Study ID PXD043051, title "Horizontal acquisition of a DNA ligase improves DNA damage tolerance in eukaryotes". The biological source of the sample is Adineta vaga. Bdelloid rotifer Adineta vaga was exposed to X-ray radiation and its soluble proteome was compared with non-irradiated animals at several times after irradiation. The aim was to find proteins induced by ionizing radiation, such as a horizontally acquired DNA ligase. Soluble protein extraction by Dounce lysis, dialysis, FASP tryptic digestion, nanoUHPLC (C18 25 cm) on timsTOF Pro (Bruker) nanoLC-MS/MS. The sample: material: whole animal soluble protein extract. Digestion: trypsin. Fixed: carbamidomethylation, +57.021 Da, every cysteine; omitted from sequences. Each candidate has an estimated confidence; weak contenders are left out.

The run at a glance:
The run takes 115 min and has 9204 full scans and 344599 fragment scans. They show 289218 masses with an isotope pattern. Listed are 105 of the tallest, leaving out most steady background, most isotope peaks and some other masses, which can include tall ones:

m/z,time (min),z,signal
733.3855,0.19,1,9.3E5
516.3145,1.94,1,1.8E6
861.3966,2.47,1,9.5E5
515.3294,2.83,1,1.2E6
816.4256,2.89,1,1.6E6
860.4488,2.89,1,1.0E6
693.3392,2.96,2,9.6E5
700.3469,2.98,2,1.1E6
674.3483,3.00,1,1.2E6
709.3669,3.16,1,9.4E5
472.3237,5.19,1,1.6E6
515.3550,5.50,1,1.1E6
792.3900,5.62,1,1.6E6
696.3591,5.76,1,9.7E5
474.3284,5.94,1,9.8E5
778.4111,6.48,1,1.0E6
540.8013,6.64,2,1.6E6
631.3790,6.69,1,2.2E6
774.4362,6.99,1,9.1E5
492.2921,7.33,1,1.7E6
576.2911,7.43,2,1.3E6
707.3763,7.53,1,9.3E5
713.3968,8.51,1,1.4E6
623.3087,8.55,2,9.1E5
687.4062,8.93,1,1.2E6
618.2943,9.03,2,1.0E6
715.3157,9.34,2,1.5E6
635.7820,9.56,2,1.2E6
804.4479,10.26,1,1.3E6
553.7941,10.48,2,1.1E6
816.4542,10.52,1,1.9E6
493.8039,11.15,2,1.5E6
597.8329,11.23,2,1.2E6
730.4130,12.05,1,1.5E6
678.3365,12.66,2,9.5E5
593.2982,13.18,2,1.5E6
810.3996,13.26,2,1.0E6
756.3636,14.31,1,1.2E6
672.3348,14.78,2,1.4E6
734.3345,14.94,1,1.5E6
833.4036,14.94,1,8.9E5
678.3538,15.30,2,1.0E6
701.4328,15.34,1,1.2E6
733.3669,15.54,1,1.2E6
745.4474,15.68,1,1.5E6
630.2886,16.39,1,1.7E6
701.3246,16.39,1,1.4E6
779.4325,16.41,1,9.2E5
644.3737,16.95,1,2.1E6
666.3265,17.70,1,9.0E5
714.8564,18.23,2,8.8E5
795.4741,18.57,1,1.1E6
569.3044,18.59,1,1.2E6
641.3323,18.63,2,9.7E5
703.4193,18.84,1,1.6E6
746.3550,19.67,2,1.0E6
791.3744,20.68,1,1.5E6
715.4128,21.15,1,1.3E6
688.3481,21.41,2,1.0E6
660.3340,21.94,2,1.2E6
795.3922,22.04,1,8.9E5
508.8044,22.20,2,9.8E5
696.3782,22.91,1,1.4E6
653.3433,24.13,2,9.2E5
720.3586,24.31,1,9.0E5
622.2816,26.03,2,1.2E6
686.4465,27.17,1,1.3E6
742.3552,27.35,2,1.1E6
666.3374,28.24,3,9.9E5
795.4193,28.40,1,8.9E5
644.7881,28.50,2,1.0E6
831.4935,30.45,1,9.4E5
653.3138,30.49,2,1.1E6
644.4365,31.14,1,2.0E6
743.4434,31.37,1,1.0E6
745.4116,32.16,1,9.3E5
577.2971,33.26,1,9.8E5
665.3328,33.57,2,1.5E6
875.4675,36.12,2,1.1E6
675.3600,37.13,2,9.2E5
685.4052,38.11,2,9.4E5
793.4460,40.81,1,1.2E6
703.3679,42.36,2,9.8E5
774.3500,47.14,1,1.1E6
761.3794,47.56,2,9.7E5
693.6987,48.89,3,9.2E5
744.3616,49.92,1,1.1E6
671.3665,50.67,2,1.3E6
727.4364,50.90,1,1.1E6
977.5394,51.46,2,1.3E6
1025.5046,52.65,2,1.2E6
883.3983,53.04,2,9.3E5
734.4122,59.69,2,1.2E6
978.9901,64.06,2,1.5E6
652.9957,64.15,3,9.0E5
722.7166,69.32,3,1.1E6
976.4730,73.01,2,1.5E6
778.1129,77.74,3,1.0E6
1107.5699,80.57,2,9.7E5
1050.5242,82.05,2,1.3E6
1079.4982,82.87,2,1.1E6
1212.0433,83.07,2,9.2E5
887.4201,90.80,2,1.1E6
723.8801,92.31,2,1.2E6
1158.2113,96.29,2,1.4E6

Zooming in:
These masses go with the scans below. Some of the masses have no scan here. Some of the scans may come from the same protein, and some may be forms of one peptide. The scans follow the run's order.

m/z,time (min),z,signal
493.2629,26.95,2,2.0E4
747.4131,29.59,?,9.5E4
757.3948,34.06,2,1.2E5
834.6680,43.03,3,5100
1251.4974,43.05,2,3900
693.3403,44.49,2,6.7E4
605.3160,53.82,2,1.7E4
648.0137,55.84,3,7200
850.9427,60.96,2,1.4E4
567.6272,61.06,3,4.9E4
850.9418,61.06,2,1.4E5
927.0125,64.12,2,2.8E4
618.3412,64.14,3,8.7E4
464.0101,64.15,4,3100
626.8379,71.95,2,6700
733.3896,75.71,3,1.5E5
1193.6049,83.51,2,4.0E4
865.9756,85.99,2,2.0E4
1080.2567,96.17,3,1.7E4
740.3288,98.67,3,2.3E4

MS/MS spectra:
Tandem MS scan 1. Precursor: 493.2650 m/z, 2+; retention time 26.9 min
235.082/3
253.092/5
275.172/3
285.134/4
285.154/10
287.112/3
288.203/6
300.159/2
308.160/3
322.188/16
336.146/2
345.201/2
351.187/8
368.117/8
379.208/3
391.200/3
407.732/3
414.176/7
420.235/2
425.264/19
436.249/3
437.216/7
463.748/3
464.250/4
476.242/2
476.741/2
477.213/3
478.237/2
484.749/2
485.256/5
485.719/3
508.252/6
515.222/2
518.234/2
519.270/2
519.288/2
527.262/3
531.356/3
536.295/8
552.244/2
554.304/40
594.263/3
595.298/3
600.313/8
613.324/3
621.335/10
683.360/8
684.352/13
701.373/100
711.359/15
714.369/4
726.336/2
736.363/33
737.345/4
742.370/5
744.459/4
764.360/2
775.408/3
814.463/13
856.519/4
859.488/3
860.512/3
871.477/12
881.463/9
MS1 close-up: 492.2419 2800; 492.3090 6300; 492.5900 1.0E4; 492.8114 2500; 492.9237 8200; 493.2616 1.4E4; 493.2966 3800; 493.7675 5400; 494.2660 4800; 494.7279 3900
Ranking: {"NGLFEHIR": 0.99}
Protein: a variant or close relative of fructokinase (EDS130_LOCUS31678, A0A815F4N0, Adineta ricciae)
Fragment assignments: 285.154 [b3], 288.203 [y2], 351.187 [y5^2], 407.732 [y6^2], 414.176 [internal FEH], 425.264 [y3], 436.249 [y7^2], 484.749 [p-17^2], 527.262 [internal LFEH], 536.295 [y4-18], 554.304 [y4], 683.360 [y5-18], 684.352 [y5-17], 701.373 [y5], 814.463 [y6], 871.477 [y7]

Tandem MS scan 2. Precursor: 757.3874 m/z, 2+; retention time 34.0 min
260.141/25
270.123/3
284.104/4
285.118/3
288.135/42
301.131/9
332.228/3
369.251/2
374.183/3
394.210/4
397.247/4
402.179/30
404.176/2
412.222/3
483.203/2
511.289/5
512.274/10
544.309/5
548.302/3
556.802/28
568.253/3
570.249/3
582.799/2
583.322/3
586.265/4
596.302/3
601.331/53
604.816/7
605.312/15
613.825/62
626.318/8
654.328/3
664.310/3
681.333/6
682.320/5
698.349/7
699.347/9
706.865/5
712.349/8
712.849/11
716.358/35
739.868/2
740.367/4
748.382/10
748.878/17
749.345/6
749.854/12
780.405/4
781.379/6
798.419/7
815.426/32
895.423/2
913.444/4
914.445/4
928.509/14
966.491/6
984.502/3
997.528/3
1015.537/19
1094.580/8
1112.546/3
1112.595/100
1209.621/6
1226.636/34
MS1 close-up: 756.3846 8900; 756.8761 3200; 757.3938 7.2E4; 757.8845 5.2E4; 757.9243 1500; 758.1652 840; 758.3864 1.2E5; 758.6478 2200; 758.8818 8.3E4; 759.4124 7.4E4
Ranking: {"TWNPSLVDGPDGKK": 0.99}
Protein: SHSP domain-containing protein (OKA104_LOCUS1397, A0A818H2G6, Adineta steineri)
Fragment assignments: 260.141 [a2], 270.123 [b2-18], 288.135 [b2], 301.131 [internal WN], 332.228 [y3], 374.183 [a3], 397.247 [internal PSLV], 402.179 [b3], 412.222 [internal NPSL], 512.274 [internal PSLVD], 544.309 [y5], 556.802 [y11^2], 568.253 [b5-18], 583.322 [y6-18], 586.265 [b5], 601.331 [y6], 604.816 [y12-18^2], 605.312 [y12-17^2], 613.825 [y12^2], 681.333 [b6-18], 682.320 [b6-17], 698.349 [y7-18], 699.347 [b6], 706.865 [y13^2], 716.358 [y7], 748.382 [p-18^2], 748.878 [p-17^2], 780.405 [b7-18], 781.379 [b7-17], 798.419 [b7], 815.426 [y8], 895.423 [b8-18], 913.444 [b8], 914.445 [b8 isotope], 928.509 [y9], 997.528 [y10-18], 1015.537 [y10], 1094.580 [y11-18], 1112.595 [y11], 1209.621 [y12-17], 1226.636 [y12]

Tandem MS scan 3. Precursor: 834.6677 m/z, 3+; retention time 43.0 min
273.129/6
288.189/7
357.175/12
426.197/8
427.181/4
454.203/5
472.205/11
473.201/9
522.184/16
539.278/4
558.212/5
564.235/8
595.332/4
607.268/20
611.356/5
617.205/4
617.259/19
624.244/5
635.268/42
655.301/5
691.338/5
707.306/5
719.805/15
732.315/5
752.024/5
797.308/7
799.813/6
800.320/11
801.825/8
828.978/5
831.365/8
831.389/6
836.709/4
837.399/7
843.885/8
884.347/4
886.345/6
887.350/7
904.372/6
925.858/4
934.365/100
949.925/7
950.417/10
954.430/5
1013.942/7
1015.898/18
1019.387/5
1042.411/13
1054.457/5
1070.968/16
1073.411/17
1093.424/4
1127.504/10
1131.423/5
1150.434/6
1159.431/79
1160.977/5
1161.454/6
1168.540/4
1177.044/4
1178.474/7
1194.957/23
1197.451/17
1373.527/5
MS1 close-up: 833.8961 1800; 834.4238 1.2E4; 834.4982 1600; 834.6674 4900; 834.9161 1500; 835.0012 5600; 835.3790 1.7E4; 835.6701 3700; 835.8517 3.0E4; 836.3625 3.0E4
Ranking: {"IAGDDYPGDCPYHGSCIEGMCK": 0.99}
Protein: fructokinase (EDS130_LOCUS31678, A0A815F4N0, Adineta ricciae)
Fragment assignments: 357.175 [b4], 472.205 [b5], 558.212 [internal CPYH], 607.268 [a6], 617.259 [b6-18], 624.244 [y5], 635.268 [b6], 719.805 [y12^2], 732.315 [b7], 799.813 [y13^2], 828.978 [p-17^3], 886.345 [b9-18], 904.372 [b9], 925.858 [y16-17^2], 934.365 [y16^2], 1015.898 [y17^2], 1073.411 [y18^2], 1150.434 [y20-18^2], 1159.431 [y20^2], 1161.454 [b11], 1178.474 [y10], 1194.957 [y21^2]

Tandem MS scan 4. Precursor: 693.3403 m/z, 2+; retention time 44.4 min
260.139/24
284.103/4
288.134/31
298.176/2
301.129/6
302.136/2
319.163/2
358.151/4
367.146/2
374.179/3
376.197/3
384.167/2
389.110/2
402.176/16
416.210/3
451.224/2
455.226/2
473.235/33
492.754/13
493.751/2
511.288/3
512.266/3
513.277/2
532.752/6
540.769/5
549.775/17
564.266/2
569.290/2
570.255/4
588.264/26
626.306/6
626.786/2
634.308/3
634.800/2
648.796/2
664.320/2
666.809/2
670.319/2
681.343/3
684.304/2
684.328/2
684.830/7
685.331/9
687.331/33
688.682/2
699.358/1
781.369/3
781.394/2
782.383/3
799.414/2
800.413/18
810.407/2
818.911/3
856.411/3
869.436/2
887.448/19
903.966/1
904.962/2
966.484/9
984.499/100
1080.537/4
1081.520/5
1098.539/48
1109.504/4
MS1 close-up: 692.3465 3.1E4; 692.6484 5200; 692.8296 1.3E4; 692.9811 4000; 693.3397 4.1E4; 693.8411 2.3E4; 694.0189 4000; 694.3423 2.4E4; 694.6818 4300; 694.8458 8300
Relative to scan 2, this peptide measures about 128.09 Da lighter. Shared peaks include that scan's b2 and b3. Shifted by that mass: that scan's y5 to 416.210 (y4 here), y6 to 473.235 (y5 here), y7 to 588.264 (y6 here), y8 to 687.331 (y7 here), y9 to 800.413 (y8 here).
Ranking: {"TWNPSLVDGPDGK": 0.99}
Protein: SHSP domain-containing protein (OKA104_LOCUS1397, A0A818H2G6, Adineta steineri)
Fragment assignments: 260.139 [a2], 288.134 [b2], 298.176 [internal PSL], 301.129 [internal WN], 302.136 [y3-17], 319.163 [y3], 374.179 [a3], 384.167 [b3-18], 402.176 [b3], 416.210 [y4], 455.226 [y5-18], 473.235 [y5], 492.754 [y10^2], 540.769 [y11-18^2], 549.775 [y11^2], 569.290 [internal PSLVDG], 570.255 [y6-18], 588.264 [y6], 634.308 [y12-17^2], 681.343 [b6-18], 684.328 [p-18^2], 684.830 [p-17^2], 685.331 [p-17^2 isotope], 687.331 [y7], 781.394 [b7-17], 800.413 [y8], 869.436 [y9-18], 887.448 [y9], 966.484 [y10-18], 984.499 [y10], 1080.537 [y11-18], 1081.520 [y11-17], 1098.539 [y11]

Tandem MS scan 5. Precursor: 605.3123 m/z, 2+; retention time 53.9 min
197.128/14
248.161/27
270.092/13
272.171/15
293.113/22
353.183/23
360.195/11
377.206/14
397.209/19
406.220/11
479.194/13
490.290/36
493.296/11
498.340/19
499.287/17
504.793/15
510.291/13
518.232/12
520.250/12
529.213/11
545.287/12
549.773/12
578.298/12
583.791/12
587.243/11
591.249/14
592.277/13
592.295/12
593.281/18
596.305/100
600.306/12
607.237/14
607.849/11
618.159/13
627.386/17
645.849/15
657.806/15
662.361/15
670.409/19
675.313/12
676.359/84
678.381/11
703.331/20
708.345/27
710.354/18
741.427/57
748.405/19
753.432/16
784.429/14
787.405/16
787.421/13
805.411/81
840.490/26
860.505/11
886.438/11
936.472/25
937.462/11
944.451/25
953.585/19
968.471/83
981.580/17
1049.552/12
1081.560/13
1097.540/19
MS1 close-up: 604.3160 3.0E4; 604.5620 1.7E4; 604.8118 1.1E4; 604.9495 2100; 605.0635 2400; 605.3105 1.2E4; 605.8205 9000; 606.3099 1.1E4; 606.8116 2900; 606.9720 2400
Ranking: {"QIYEWLETK": 0.99}
Protein: fructokinase (EDS130_LOCUS31678, A0A815F4N0, Adineta ricciae)
Fragment assignments: 248.161 [y2], 377.206 [y3], 479.194 [internal YEW], 490.290 [y4], 592.277 [internal IYEW], 596.305 [p-18^2], 676.359 [y5], 787.405 [y6-18], 805.411 [y6], 944.451 [b7-18], 968.471 [y7], 1081.560 [y8]

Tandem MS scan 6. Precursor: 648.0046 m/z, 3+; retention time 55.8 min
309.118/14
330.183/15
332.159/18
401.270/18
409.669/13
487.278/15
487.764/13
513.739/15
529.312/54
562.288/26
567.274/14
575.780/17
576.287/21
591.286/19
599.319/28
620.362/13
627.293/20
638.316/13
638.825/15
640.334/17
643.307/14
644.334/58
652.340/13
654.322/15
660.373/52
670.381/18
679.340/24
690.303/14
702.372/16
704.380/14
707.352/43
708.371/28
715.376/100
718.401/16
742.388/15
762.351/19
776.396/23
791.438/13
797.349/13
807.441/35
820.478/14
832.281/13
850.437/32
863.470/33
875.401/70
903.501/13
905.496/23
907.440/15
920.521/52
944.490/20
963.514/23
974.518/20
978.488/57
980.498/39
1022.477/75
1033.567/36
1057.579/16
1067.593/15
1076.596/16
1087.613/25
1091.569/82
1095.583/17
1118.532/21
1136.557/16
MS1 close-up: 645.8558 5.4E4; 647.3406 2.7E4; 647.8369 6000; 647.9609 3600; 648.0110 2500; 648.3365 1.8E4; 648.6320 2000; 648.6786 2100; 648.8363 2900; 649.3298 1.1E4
Ranking: {"KPLSAYFLFCADERPK": 0.99}
Protein: HMG box domain-containing protein (EDS130_LOCUS5736, A0A813TZL7, Adineta ricciae)
Fragment assignments: 529.312 [y4], 644.334 [y5], 660.373 [b6], 707.352 [b12^2], 715.376 [y6], 807.441 [b7], 875.401 [y7], 903.501 [b8-17], 907.440 [y15^2], 920.521 [b8], 1022.477 [y8], 1067.593 [b9], 1118.532 [y9-17]

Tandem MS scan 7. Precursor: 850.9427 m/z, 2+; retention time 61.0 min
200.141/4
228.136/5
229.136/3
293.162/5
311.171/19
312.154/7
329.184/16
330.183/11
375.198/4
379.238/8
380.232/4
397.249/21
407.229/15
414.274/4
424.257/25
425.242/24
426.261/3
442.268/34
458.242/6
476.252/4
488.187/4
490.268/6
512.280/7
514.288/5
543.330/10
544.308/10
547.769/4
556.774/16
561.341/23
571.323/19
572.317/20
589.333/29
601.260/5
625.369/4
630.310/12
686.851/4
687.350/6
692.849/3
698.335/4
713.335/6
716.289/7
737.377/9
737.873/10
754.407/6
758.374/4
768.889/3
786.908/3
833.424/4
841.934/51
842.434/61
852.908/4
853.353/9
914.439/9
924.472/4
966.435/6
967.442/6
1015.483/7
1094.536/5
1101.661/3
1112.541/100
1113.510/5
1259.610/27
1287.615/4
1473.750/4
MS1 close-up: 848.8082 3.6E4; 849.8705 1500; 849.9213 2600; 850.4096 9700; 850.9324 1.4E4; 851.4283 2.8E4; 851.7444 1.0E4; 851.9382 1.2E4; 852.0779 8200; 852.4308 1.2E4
Ranking: {"QVTLFPTCEVD(me)HLK": 0.50, "QVTLFPTCE(me)VDHLK": 0.25}
Same sequence; the site is what is uncertain.
Protein: SHSP domain-containing protein (OKA104_LOCUS1397, A0A818H2G6, Adineta steineri), if the peptide is right
Fragment assignments for the first candidate: 200.141 [a2], 228.136 [b2], 311.171 [b3-18], 312.154 [b3-17], 329.184 [b3], 380.232 [y3-17], 397.249 [y3], 414.274 [a4], 424.257 [b4-18], 425.242 [b4-17], 442.268 [b4], 547.769 [y9-18^2], 556.774 [y9^2], 561.341 [a5], 571.323 [b5-18], 572.317 [b5-17], 589.333 [b5], 625.369 [y5], 630.310 [y10^2], 686.851 [y11^2], 687.350 [y11^2 isotope], 716.289 [internal PTCEVD(me)], 737.377 [y12^2], 737.873 [y12^2 isotope], 754.407 [y6], 768.889 [b13-18^2], 786.908 [y13^2], 841.934 [p-18^2], 842.434 [p-17^2], 914.439 [y7], 1015.483 [y8], 1094.536 [y9-18], 1112.541 [y9], 1259.610 [y10], 1287.615 [b11-17], 1473.750 [y12]

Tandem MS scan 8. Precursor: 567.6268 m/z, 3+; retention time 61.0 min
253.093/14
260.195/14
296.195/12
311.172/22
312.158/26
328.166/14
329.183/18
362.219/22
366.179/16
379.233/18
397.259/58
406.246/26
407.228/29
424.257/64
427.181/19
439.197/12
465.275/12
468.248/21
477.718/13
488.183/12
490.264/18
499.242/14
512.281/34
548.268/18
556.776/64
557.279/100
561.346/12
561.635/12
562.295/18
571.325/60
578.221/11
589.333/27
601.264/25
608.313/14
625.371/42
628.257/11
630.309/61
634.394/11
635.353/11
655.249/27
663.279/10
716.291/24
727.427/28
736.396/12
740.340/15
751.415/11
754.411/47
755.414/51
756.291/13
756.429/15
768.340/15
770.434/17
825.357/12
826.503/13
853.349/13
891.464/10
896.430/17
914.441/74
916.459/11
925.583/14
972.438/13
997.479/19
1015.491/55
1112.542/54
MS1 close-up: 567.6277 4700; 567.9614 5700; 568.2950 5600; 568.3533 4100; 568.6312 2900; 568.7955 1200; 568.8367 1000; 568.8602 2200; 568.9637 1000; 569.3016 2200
Ranking: no reliable match

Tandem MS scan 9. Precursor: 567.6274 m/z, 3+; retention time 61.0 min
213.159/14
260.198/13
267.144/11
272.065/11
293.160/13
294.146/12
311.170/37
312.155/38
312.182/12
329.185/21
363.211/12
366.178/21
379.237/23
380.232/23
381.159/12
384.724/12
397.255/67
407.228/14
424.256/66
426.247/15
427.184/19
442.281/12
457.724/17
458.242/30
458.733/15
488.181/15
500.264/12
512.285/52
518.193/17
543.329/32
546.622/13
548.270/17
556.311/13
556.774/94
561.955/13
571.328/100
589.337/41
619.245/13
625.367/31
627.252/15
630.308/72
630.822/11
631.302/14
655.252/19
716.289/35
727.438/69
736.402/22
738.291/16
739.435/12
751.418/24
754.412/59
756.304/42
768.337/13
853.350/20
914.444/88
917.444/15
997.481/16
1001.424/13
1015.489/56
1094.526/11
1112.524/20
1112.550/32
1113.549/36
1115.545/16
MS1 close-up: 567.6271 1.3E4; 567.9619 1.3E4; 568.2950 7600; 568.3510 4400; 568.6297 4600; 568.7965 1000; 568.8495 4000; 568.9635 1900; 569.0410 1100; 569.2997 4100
Ranking: {"QVTLFPTCE(me)VDHLK": 0.55, "QVTLFPTCEVD(me)HLK": 0.15}
Same sequence; the site is what is uncertain.
Protein: SHSP domain-containing protein (OKA104_LOCUS1397, A0A818H2G6, Adineta steineri), if the peptide is right
Fragment assignments for the first candidate: 260.198 [y2], 311.170 [b3-18], 312.155 [b3-17], 329.185 [b3], 366.178 [internal DHL], 380.232 [y3-17], 397.255 [y3], 424.256 [b4-18], 457.724 [y7^2], 512.285 [y4], 518.193 [internal CE(me)VD], 548.270 [y9-17^2], 556.774 [y9^2], 561.955 [p-17^3], 571.328 [b5-18], 589.337 [b5], 630.308 [y10^2], 716.289 [internal PTCE(me)VD], 736.402 [y6-18], 754.412 [y6], 914.444 [y7], 997.481 [y8-18], 1015.489 [y8], 1094.526 [y9-18], 1112.550 [y9], 1113.549 [y9 isotope]

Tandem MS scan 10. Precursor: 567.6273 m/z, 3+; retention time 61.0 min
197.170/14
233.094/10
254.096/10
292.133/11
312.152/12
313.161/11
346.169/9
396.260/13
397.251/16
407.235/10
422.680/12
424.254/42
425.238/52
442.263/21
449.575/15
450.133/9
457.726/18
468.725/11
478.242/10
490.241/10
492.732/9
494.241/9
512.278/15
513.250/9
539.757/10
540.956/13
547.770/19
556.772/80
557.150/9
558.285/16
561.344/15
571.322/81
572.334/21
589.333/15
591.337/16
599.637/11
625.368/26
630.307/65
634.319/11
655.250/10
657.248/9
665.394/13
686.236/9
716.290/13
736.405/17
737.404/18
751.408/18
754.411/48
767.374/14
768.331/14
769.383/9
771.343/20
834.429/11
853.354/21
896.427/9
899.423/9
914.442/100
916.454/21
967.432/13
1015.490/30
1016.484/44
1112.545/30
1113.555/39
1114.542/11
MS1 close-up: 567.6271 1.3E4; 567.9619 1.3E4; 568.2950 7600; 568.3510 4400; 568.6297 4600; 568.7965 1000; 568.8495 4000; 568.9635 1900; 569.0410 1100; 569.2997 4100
Ranking: unidentified

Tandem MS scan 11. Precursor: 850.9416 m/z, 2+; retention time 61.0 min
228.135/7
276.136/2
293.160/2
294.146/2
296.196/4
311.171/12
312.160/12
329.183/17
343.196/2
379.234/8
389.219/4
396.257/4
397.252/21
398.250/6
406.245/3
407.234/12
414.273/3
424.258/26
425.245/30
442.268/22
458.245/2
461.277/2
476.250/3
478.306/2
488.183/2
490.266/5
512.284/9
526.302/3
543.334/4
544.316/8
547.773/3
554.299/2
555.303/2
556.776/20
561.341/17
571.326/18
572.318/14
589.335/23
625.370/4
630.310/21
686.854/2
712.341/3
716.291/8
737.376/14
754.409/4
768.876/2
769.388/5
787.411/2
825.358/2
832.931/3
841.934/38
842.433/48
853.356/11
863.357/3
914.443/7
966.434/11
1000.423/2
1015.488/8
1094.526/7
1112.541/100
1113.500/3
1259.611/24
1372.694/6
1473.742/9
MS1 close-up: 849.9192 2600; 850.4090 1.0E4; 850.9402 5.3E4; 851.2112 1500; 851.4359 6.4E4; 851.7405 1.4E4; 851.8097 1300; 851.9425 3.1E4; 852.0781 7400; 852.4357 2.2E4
Ranking: none found

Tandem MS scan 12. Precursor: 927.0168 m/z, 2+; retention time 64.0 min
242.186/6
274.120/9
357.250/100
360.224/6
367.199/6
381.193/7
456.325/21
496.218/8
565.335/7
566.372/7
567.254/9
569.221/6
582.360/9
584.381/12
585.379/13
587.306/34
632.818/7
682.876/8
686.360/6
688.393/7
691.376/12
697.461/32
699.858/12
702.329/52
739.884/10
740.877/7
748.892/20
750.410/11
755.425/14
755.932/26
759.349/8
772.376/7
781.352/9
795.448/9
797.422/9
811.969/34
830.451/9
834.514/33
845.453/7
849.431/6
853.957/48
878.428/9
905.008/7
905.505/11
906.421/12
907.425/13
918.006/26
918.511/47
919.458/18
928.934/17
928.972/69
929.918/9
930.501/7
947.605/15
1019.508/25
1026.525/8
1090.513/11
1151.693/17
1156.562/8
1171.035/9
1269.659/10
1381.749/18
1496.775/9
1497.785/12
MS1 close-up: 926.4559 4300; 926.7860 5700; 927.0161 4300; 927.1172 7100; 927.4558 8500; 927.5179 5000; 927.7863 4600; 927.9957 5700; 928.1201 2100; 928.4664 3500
Ranking: {"TELKDDGFLHIQVPIK": 0.99}
Protein: SHSP domain-containing protein (OKA104_LOCUS1397, A0A818H2G6, Adineta steineri)
Fragment assignments: 242.186 [y2-18], 357.250 [y3], 456.325 [y4], 584.381 [y5], 587.306 [b5], 682.876 [y12-17^2], 691.376 [y12^2], 697.461 [y6], 702.329 [b6], 739.884 [b13-18^2], 748.892 [b13^2], 755.425 [y13^2], 759.349 [b7], 797.422 [b14^2], 811.969 [y14^2], 834.514 [y7], 845.453 [b15-17^2], 853.957 [b15^2], 878.428 [a8], 906.421 [b8], 907.425 [b8 isotope], 918.006 [p-18^2], 918.511 [p-17^2], 947.605 [y8], 1019.508 [b9], 1151.693 [y10], 1156.562 [b10], 1269.659 [b11], 1381.749 [y12], 1496.775 [b13], 1497.785 [b13 isotope]

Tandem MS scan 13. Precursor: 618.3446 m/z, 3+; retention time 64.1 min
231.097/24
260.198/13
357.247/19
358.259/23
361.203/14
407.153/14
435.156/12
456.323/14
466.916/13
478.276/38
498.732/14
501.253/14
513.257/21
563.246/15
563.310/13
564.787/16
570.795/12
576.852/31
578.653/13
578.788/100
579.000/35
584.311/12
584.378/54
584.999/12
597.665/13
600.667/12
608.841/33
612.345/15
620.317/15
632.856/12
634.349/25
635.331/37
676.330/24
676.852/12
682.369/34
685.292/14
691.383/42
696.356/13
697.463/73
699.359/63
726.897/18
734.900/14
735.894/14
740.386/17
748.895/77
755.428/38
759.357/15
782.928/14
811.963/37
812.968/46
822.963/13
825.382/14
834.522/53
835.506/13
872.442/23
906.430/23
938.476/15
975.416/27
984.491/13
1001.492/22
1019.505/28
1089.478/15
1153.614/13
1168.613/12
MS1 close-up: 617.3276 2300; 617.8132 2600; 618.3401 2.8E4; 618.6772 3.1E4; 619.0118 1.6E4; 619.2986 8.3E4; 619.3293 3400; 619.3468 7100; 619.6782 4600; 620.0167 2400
Same neutral mass as scan 12, at another charge and at about the same time. Shared peaks include that scan's y3, y4, y5, y6, y7, y12^2, y13^2 and y14^2.
Ranking: {"TELKDDGFLHIQVPIK": 0.99}
Protein: SHSP domain-containing protein (OKA104_LOCUS1397, A0A818H2G6, Adineta steineri)
Fragment assignments: 231.097 [b2], 260.198 [y2], 357.247 [y3], 435.156 [internal DDGF], 456.323 [y4], 478.276 [internal HIQV], 501.253 [b9-18^2], 578.788 [b10^2], 584.378 [y5], 612.345 [p-18^3], 635.331 [b11^2], 682.369 [y12-18^2], 691.383 [y12^2], 697.463 [y6], 699.359 [b12^2], 740.386 [b13-17^2], 748.895 [b13^2], 755.428 [y13^2], 759.357 [b7], 811.963 [y14^2], 834.522 [y7], 906.430 [b8], 1001.492 [b9-18], 1019.505 [b9]

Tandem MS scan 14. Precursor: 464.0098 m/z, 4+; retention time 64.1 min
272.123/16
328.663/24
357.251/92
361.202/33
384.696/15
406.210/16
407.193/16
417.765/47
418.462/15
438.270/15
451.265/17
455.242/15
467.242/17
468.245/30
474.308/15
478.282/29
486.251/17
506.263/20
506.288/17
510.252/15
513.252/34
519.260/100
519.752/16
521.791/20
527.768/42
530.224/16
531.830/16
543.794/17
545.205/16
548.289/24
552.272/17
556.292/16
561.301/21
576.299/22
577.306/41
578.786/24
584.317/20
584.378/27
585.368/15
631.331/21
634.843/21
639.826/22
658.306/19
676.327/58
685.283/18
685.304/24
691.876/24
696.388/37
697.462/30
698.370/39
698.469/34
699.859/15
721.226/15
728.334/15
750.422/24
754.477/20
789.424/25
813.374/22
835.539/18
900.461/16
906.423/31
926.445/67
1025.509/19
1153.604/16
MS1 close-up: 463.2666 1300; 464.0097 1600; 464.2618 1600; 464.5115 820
The same neutral mass as scan 13, at another charge and at about the same time. The peaks in common include scan 13's b8, b10^2, y3, y5 and y6.
Ranking: {"TELKDDGFLHIQVPIK": 0.90}
Protein: SHSP domain-containing protein (OKA104_LOCUS1397, A0A818H2G6, Adineta steineri)
Fragment assignments: 357.251 [y3], 417.765 [y7^2], 474.308 [y8^2], 510.252 [b9^2], 578.786 [b10^2], 584.378 [y5], 685.304 [b6-17], 697.462 [y6], 906.423 [b8]

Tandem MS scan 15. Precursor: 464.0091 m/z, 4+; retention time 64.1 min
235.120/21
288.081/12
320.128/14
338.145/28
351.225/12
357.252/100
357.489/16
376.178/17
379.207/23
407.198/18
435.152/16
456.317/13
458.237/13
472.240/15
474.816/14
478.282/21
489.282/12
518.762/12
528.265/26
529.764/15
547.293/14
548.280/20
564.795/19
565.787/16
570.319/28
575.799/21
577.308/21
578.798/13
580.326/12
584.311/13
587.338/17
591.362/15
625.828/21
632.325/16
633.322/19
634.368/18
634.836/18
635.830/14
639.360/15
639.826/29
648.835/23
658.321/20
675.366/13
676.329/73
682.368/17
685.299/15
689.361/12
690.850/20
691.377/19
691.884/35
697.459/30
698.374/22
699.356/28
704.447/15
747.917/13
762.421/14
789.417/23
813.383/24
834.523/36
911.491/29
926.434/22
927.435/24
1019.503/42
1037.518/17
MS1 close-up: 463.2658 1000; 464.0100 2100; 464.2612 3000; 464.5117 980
The same neutral mass as scan 13, in a different charge state and at about the same time. The peaks in common include that scan's b9, b12^2, y3, y4, y6, y7 and y12^2.
Ranking: {"TELKDDGFLHIQVPIK": 0.90}
Protein: SHSP domain-containing protein (OKA104_LOCUS1397, A0A818H2G6, Adineta steineri)
Fragment assignments: 288.081 [internal DDG], 357.252 [y3], 379.207 [internal HIQ], 435.152 [internal DDGF], 456.317 [y4], 472.240 [internal LKDD], 682.368 [y12-18^2], 685.299 [b6-17], 690.850 [b12-17^2], 691.377 [y12^2], 697.459 [y6], 699.356 [b12^2], 834.523 [y7], 1019.503 [b9]

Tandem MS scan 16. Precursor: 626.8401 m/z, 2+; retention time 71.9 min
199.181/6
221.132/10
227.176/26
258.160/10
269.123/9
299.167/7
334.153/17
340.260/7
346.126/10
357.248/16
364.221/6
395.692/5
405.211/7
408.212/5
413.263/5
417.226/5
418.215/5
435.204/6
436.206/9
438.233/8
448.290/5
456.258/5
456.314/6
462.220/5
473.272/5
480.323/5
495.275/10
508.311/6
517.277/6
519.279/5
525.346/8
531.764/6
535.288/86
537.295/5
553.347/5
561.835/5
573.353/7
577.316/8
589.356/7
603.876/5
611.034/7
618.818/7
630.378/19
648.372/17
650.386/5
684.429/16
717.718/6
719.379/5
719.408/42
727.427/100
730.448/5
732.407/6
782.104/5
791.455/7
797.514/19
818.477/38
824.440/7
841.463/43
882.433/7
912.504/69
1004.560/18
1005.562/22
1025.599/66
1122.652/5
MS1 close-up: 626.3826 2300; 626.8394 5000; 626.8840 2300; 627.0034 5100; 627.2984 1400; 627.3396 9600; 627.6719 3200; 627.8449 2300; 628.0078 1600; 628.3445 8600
Ranking: {"TFWVALPGYAK": 0.98}
Protein: Autophagy-related protein 27 (EDS130_LOCUS14310, A0A814FYW6, Adineta ricciae)
Fragment assignments: 435.204 [b3], 438.233 [y4], 535.288 [y5], 648.372 [y6], 719.408 [y7], 818.477 [y8], 1004.560 [y9], 1005.562 [y9 isotope]

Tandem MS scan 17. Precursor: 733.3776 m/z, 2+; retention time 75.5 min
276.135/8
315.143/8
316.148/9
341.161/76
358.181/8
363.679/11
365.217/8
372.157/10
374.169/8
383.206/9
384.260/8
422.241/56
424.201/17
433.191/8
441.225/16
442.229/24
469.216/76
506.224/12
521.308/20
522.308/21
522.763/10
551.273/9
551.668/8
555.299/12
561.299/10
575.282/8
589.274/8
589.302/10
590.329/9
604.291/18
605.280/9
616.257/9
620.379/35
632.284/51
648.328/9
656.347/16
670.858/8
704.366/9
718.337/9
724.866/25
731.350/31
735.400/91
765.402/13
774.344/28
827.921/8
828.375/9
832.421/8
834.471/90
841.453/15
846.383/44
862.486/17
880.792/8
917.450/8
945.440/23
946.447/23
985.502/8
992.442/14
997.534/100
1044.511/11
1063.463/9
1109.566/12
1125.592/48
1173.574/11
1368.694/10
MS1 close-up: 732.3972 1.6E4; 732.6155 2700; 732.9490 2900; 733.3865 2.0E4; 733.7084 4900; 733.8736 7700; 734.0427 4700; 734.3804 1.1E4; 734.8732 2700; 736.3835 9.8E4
Ranking: {"PGWQYVDVVGAFK": 0.99}
Protein: fructokinase (EDS130_LOCUS31678, A0A815F4N0, Adineta ricciae)
Fragment assignments: 276.135 [internal GAF], 315.143 [internal WQ], 341.161 [b3], 365.217 [y3], 422.241 [y4], 441.225 [a4], 469.216 [b4], 506.224 [internal QYVD], 521.308 [y5], 604.291 [a5], 620.379 [y6], 632.284 [b5], 656.347 [y11^2], 724.866 [p-17^2], 731.350 [b6], 735.400 [y7], 828.375 [b7-18], 834.471 [y8], 846.383 [b7], 917.450 [a8], 945.440 [b8], 946.447 [b8 isotope], 997.534 [y9], 1044.511 [b9], 1125.592 [y10], 1368.694 [y12]

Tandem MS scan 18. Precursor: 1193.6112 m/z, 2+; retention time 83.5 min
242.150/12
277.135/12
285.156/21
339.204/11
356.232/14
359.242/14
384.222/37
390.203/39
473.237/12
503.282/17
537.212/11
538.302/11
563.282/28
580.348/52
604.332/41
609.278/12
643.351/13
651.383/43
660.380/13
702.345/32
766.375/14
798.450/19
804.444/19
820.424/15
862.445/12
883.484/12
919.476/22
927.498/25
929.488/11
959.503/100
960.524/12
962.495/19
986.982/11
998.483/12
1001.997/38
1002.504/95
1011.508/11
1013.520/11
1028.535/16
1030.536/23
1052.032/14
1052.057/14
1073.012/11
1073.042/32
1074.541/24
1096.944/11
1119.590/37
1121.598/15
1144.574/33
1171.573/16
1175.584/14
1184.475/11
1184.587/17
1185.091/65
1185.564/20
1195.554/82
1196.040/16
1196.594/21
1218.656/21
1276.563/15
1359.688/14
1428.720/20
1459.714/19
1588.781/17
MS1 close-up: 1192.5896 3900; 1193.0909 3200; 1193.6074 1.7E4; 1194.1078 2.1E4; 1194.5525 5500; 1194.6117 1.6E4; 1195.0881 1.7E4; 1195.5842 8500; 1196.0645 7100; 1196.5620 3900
Ranking: {"GLNVPVAFETDVNAPAMTEAALR": 0.99}
Protein: fructokinase (EDS130_LOCUS31678, A0A815F4N0, Adineta ricciae)
Fragment assignments: 285.156 [b3], 356.232 [a4], 359.242 [y3], 384.222 [b4], 580.348 [b6], 643.351 [y6-17], 651.383 [b7], 660.380 [y6], 798.450 [b8], 862.445 [y8], 927.498 [b9], 959.503 [y9], 1001.997 [y19^2], 1011.508 [b10-17], 1013.520 [y10-17], 1028.535 [b10], 1030.536 [y10], 1144.574 [y11], 1184.587 [p-18^2], 1185.091 [p-17^2], 1459.714 [y14], 1588.781 [y15]
Probably co-isolated: IQYGTGSLQGYVSIDTVTIGDAK (2+), giving 242.150 [b2], 503.282 [y5], 563.282 [b5], 604.332 [y6], 804.444 [y8], 820.424 [b8], 919.476 [y9], 1119.590 [y11], 1218.656 [y12]

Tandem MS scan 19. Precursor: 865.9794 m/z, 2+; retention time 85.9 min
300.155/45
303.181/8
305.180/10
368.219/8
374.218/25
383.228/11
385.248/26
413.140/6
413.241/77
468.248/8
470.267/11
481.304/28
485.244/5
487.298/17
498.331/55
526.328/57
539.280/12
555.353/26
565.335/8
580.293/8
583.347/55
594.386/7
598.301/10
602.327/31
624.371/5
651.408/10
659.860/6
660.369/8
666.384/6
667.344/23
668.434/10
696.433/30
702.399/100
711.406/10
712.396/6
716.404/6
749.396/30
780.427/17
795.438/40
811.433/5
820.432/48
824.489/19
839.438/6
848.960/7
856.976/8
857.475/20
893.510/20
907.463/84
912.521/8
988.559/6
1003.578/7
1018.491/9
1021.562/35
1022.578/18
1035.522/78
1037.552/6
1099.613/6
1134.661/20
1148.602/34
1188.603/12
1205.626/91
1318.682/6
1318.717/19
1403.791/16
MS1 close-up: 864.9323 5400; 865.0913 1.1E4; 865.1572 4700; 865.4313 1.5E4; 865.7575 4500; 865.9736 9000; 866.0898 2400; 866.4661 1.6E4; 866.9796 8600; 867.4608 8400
Ranking: none found

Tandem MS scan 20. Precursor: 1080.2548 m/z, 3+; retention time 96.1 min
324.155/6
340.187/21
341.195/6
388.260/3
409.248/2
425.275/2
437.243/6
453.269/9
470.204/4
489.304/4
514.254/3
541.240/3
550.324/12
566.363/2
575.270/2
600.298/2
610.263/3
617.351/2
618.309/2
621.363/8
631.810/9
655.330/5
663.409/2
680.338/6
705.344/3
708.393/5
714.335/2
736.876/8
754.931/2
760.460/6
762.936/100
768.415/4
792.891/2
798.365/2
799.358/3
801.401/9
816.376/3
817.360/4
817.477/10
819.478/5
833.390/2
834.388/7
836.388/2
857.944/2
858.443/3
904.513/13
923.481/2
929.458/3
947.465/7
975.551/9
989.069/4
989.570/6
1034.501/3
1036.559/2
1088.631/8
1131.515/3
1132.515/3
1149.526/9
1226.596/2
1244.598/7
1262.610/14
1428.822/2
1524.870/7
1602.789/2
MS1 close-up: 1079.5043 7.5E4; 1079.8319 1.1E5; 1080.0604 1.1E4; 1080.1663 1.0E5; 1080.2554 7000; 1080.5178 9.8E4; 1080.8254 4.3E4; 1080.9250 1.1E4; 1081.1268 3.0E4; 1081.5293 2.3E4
Ranking: {"QTTLTTSDLSN(deam)LPLDIPPELLASGGTITIQK": 0.70, "Q(deam)TTLTTSDLSNLPLDIPPELLASGGTITIQK": 0.15, "QTTLTTSDLSNLPLDIPPELLASGGTITIQK picked at isotope +1": 0.05}
Either deamidation, or the instrument picked a heavier isotope.
Protein: SHSP domain-containing protein (OKA104_LOCUS1397, A0A818H2G6, Adineta steineri)
Fragment assignments for the first candidate: 324.155 [internal PPE], 340.187 [internal PEL], 388.260 [y3], 409.248 [y8^2], 437.243 [internal IPPE], 453.269 [internal PELL], 489.304 [y4], 550.324 [internal PPELL], 621.363 [internal PPELLA], 760.460 [y7], 762.936 [y15^2], 817.477 [y8], 819.478 [y16^2], 904.513 [y9], 975.551 [y10], 1088.631 [y11], 1524.870 [y15]

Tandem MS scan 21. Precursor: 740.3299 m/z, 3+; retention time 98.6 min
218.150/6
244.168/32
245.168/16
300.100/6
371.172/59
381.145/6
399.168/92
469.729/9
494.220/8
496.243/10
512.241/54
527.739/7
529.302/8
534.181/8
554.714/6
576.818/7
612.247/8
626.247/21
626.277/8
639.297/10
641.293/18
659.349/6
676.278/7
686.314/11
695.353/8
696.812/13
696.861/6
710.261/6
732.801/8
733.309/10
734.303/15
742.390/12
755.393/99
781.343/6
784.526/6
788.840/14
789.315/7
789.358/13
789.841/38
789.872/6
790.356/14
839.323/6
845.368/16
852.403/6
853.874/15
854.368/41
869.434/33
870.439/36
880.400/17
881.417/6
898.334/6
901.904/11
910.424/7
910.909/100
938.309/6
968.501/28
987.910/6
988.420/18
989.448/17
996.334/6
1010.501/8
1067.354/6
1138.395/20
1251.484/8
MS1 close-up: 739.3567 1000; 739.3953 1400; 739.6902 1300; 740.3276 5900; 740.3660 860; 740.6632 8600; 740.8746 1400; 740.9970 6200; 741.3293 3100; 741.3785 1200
Ranking: no peptide assigned

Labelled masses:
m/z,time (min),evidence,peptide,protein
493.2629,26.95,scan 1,NGLFEHIR,a variant or close relative of fructokinase (A0A815F4N0)
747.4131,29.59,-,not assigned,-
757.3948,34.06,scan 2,TWNPSLVDGPDGKK,SHSP domain-containing protein (A0A818H2G6)
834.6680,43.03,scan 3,IAGDDYPGDCPYHGSCIEGMCK,fructokinase (A0A815F4N0)
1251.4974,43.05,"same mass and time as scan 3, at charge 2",IAGDDYPGDCPYHGSCIEGMCK,fructokinase (A0A815F4N0)
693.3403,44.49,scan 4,TWNPSLVDGPDGK,SHSP domain-containing protein (A0A818H2G6)
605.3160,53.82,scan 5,QIYEWLETK,fructokinase (A0A815F4N0)
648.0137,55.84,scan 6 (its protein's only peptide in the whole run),KPLSAYFLFCADERPK,HMG box domain-containing protein (A0A813TZL7) (rests on one peptide)
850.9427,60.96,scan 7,QVTLFPTCEVD(me)HLK (uncertain),"SHSP domain-containing protein (A0A818H2G6), if the peptide is right"
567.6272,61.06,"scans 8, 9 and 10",QVTLFPTCE(me)VDHLK (uncertain),"SHSP domain-containing protein (A0A818H2G6), if the peptide is right"
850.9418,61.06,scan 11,not assigned,-
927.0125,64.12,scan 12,TELKDDGFLHIQVPIK,SHSP domain-containing protein (A0A818H2G6)
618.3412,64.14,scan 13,TELKDDGFLHIQVPIK,SHSP domain-containing protein (A0A818H2G6)
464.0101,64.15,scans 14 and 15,TELKDDGFLHIQVPIK,SHSP domain-containing protein (A0A818H2G6)
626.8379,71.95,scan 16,TFWVALPGYAK,Autophagy-related protein 27 (A0A814FYW6)
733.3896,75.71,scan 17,PGWQYVDVVGAFK,fructokinase (A0A815F4N0)
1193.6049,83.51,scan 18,GLNVPVAFETDVNAPAMTEAALR,fructokinase (A0A815F4N0)
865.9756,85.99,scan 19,not assigned,-
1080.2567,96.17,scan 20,QTTLTTSDLSN(deam)LPLDIPPELLASGGTITIQK (uncertain),SHSP domain-containing protein (A0A818H2G6)
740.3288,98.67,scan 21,not assigned,-

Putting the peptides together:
- Scans 1, 3, 5, 17 and 18: 5 peptides of fructokinase (EDS130_LOCUS31678, A0A815F4N0, Adineta ricciae) or of its close relatives.
- Scans 2, 4, 12, 13, 14, 15 and 20: 4 peptides of SHSP domain-containing protein (OKA104_LOCUS1397, A0A818H2G6, Adineta steineri). These scans cover residues 262-292, 425-438 and 501-516 of its 517 residues. Scans 7 and 9 may belong here too.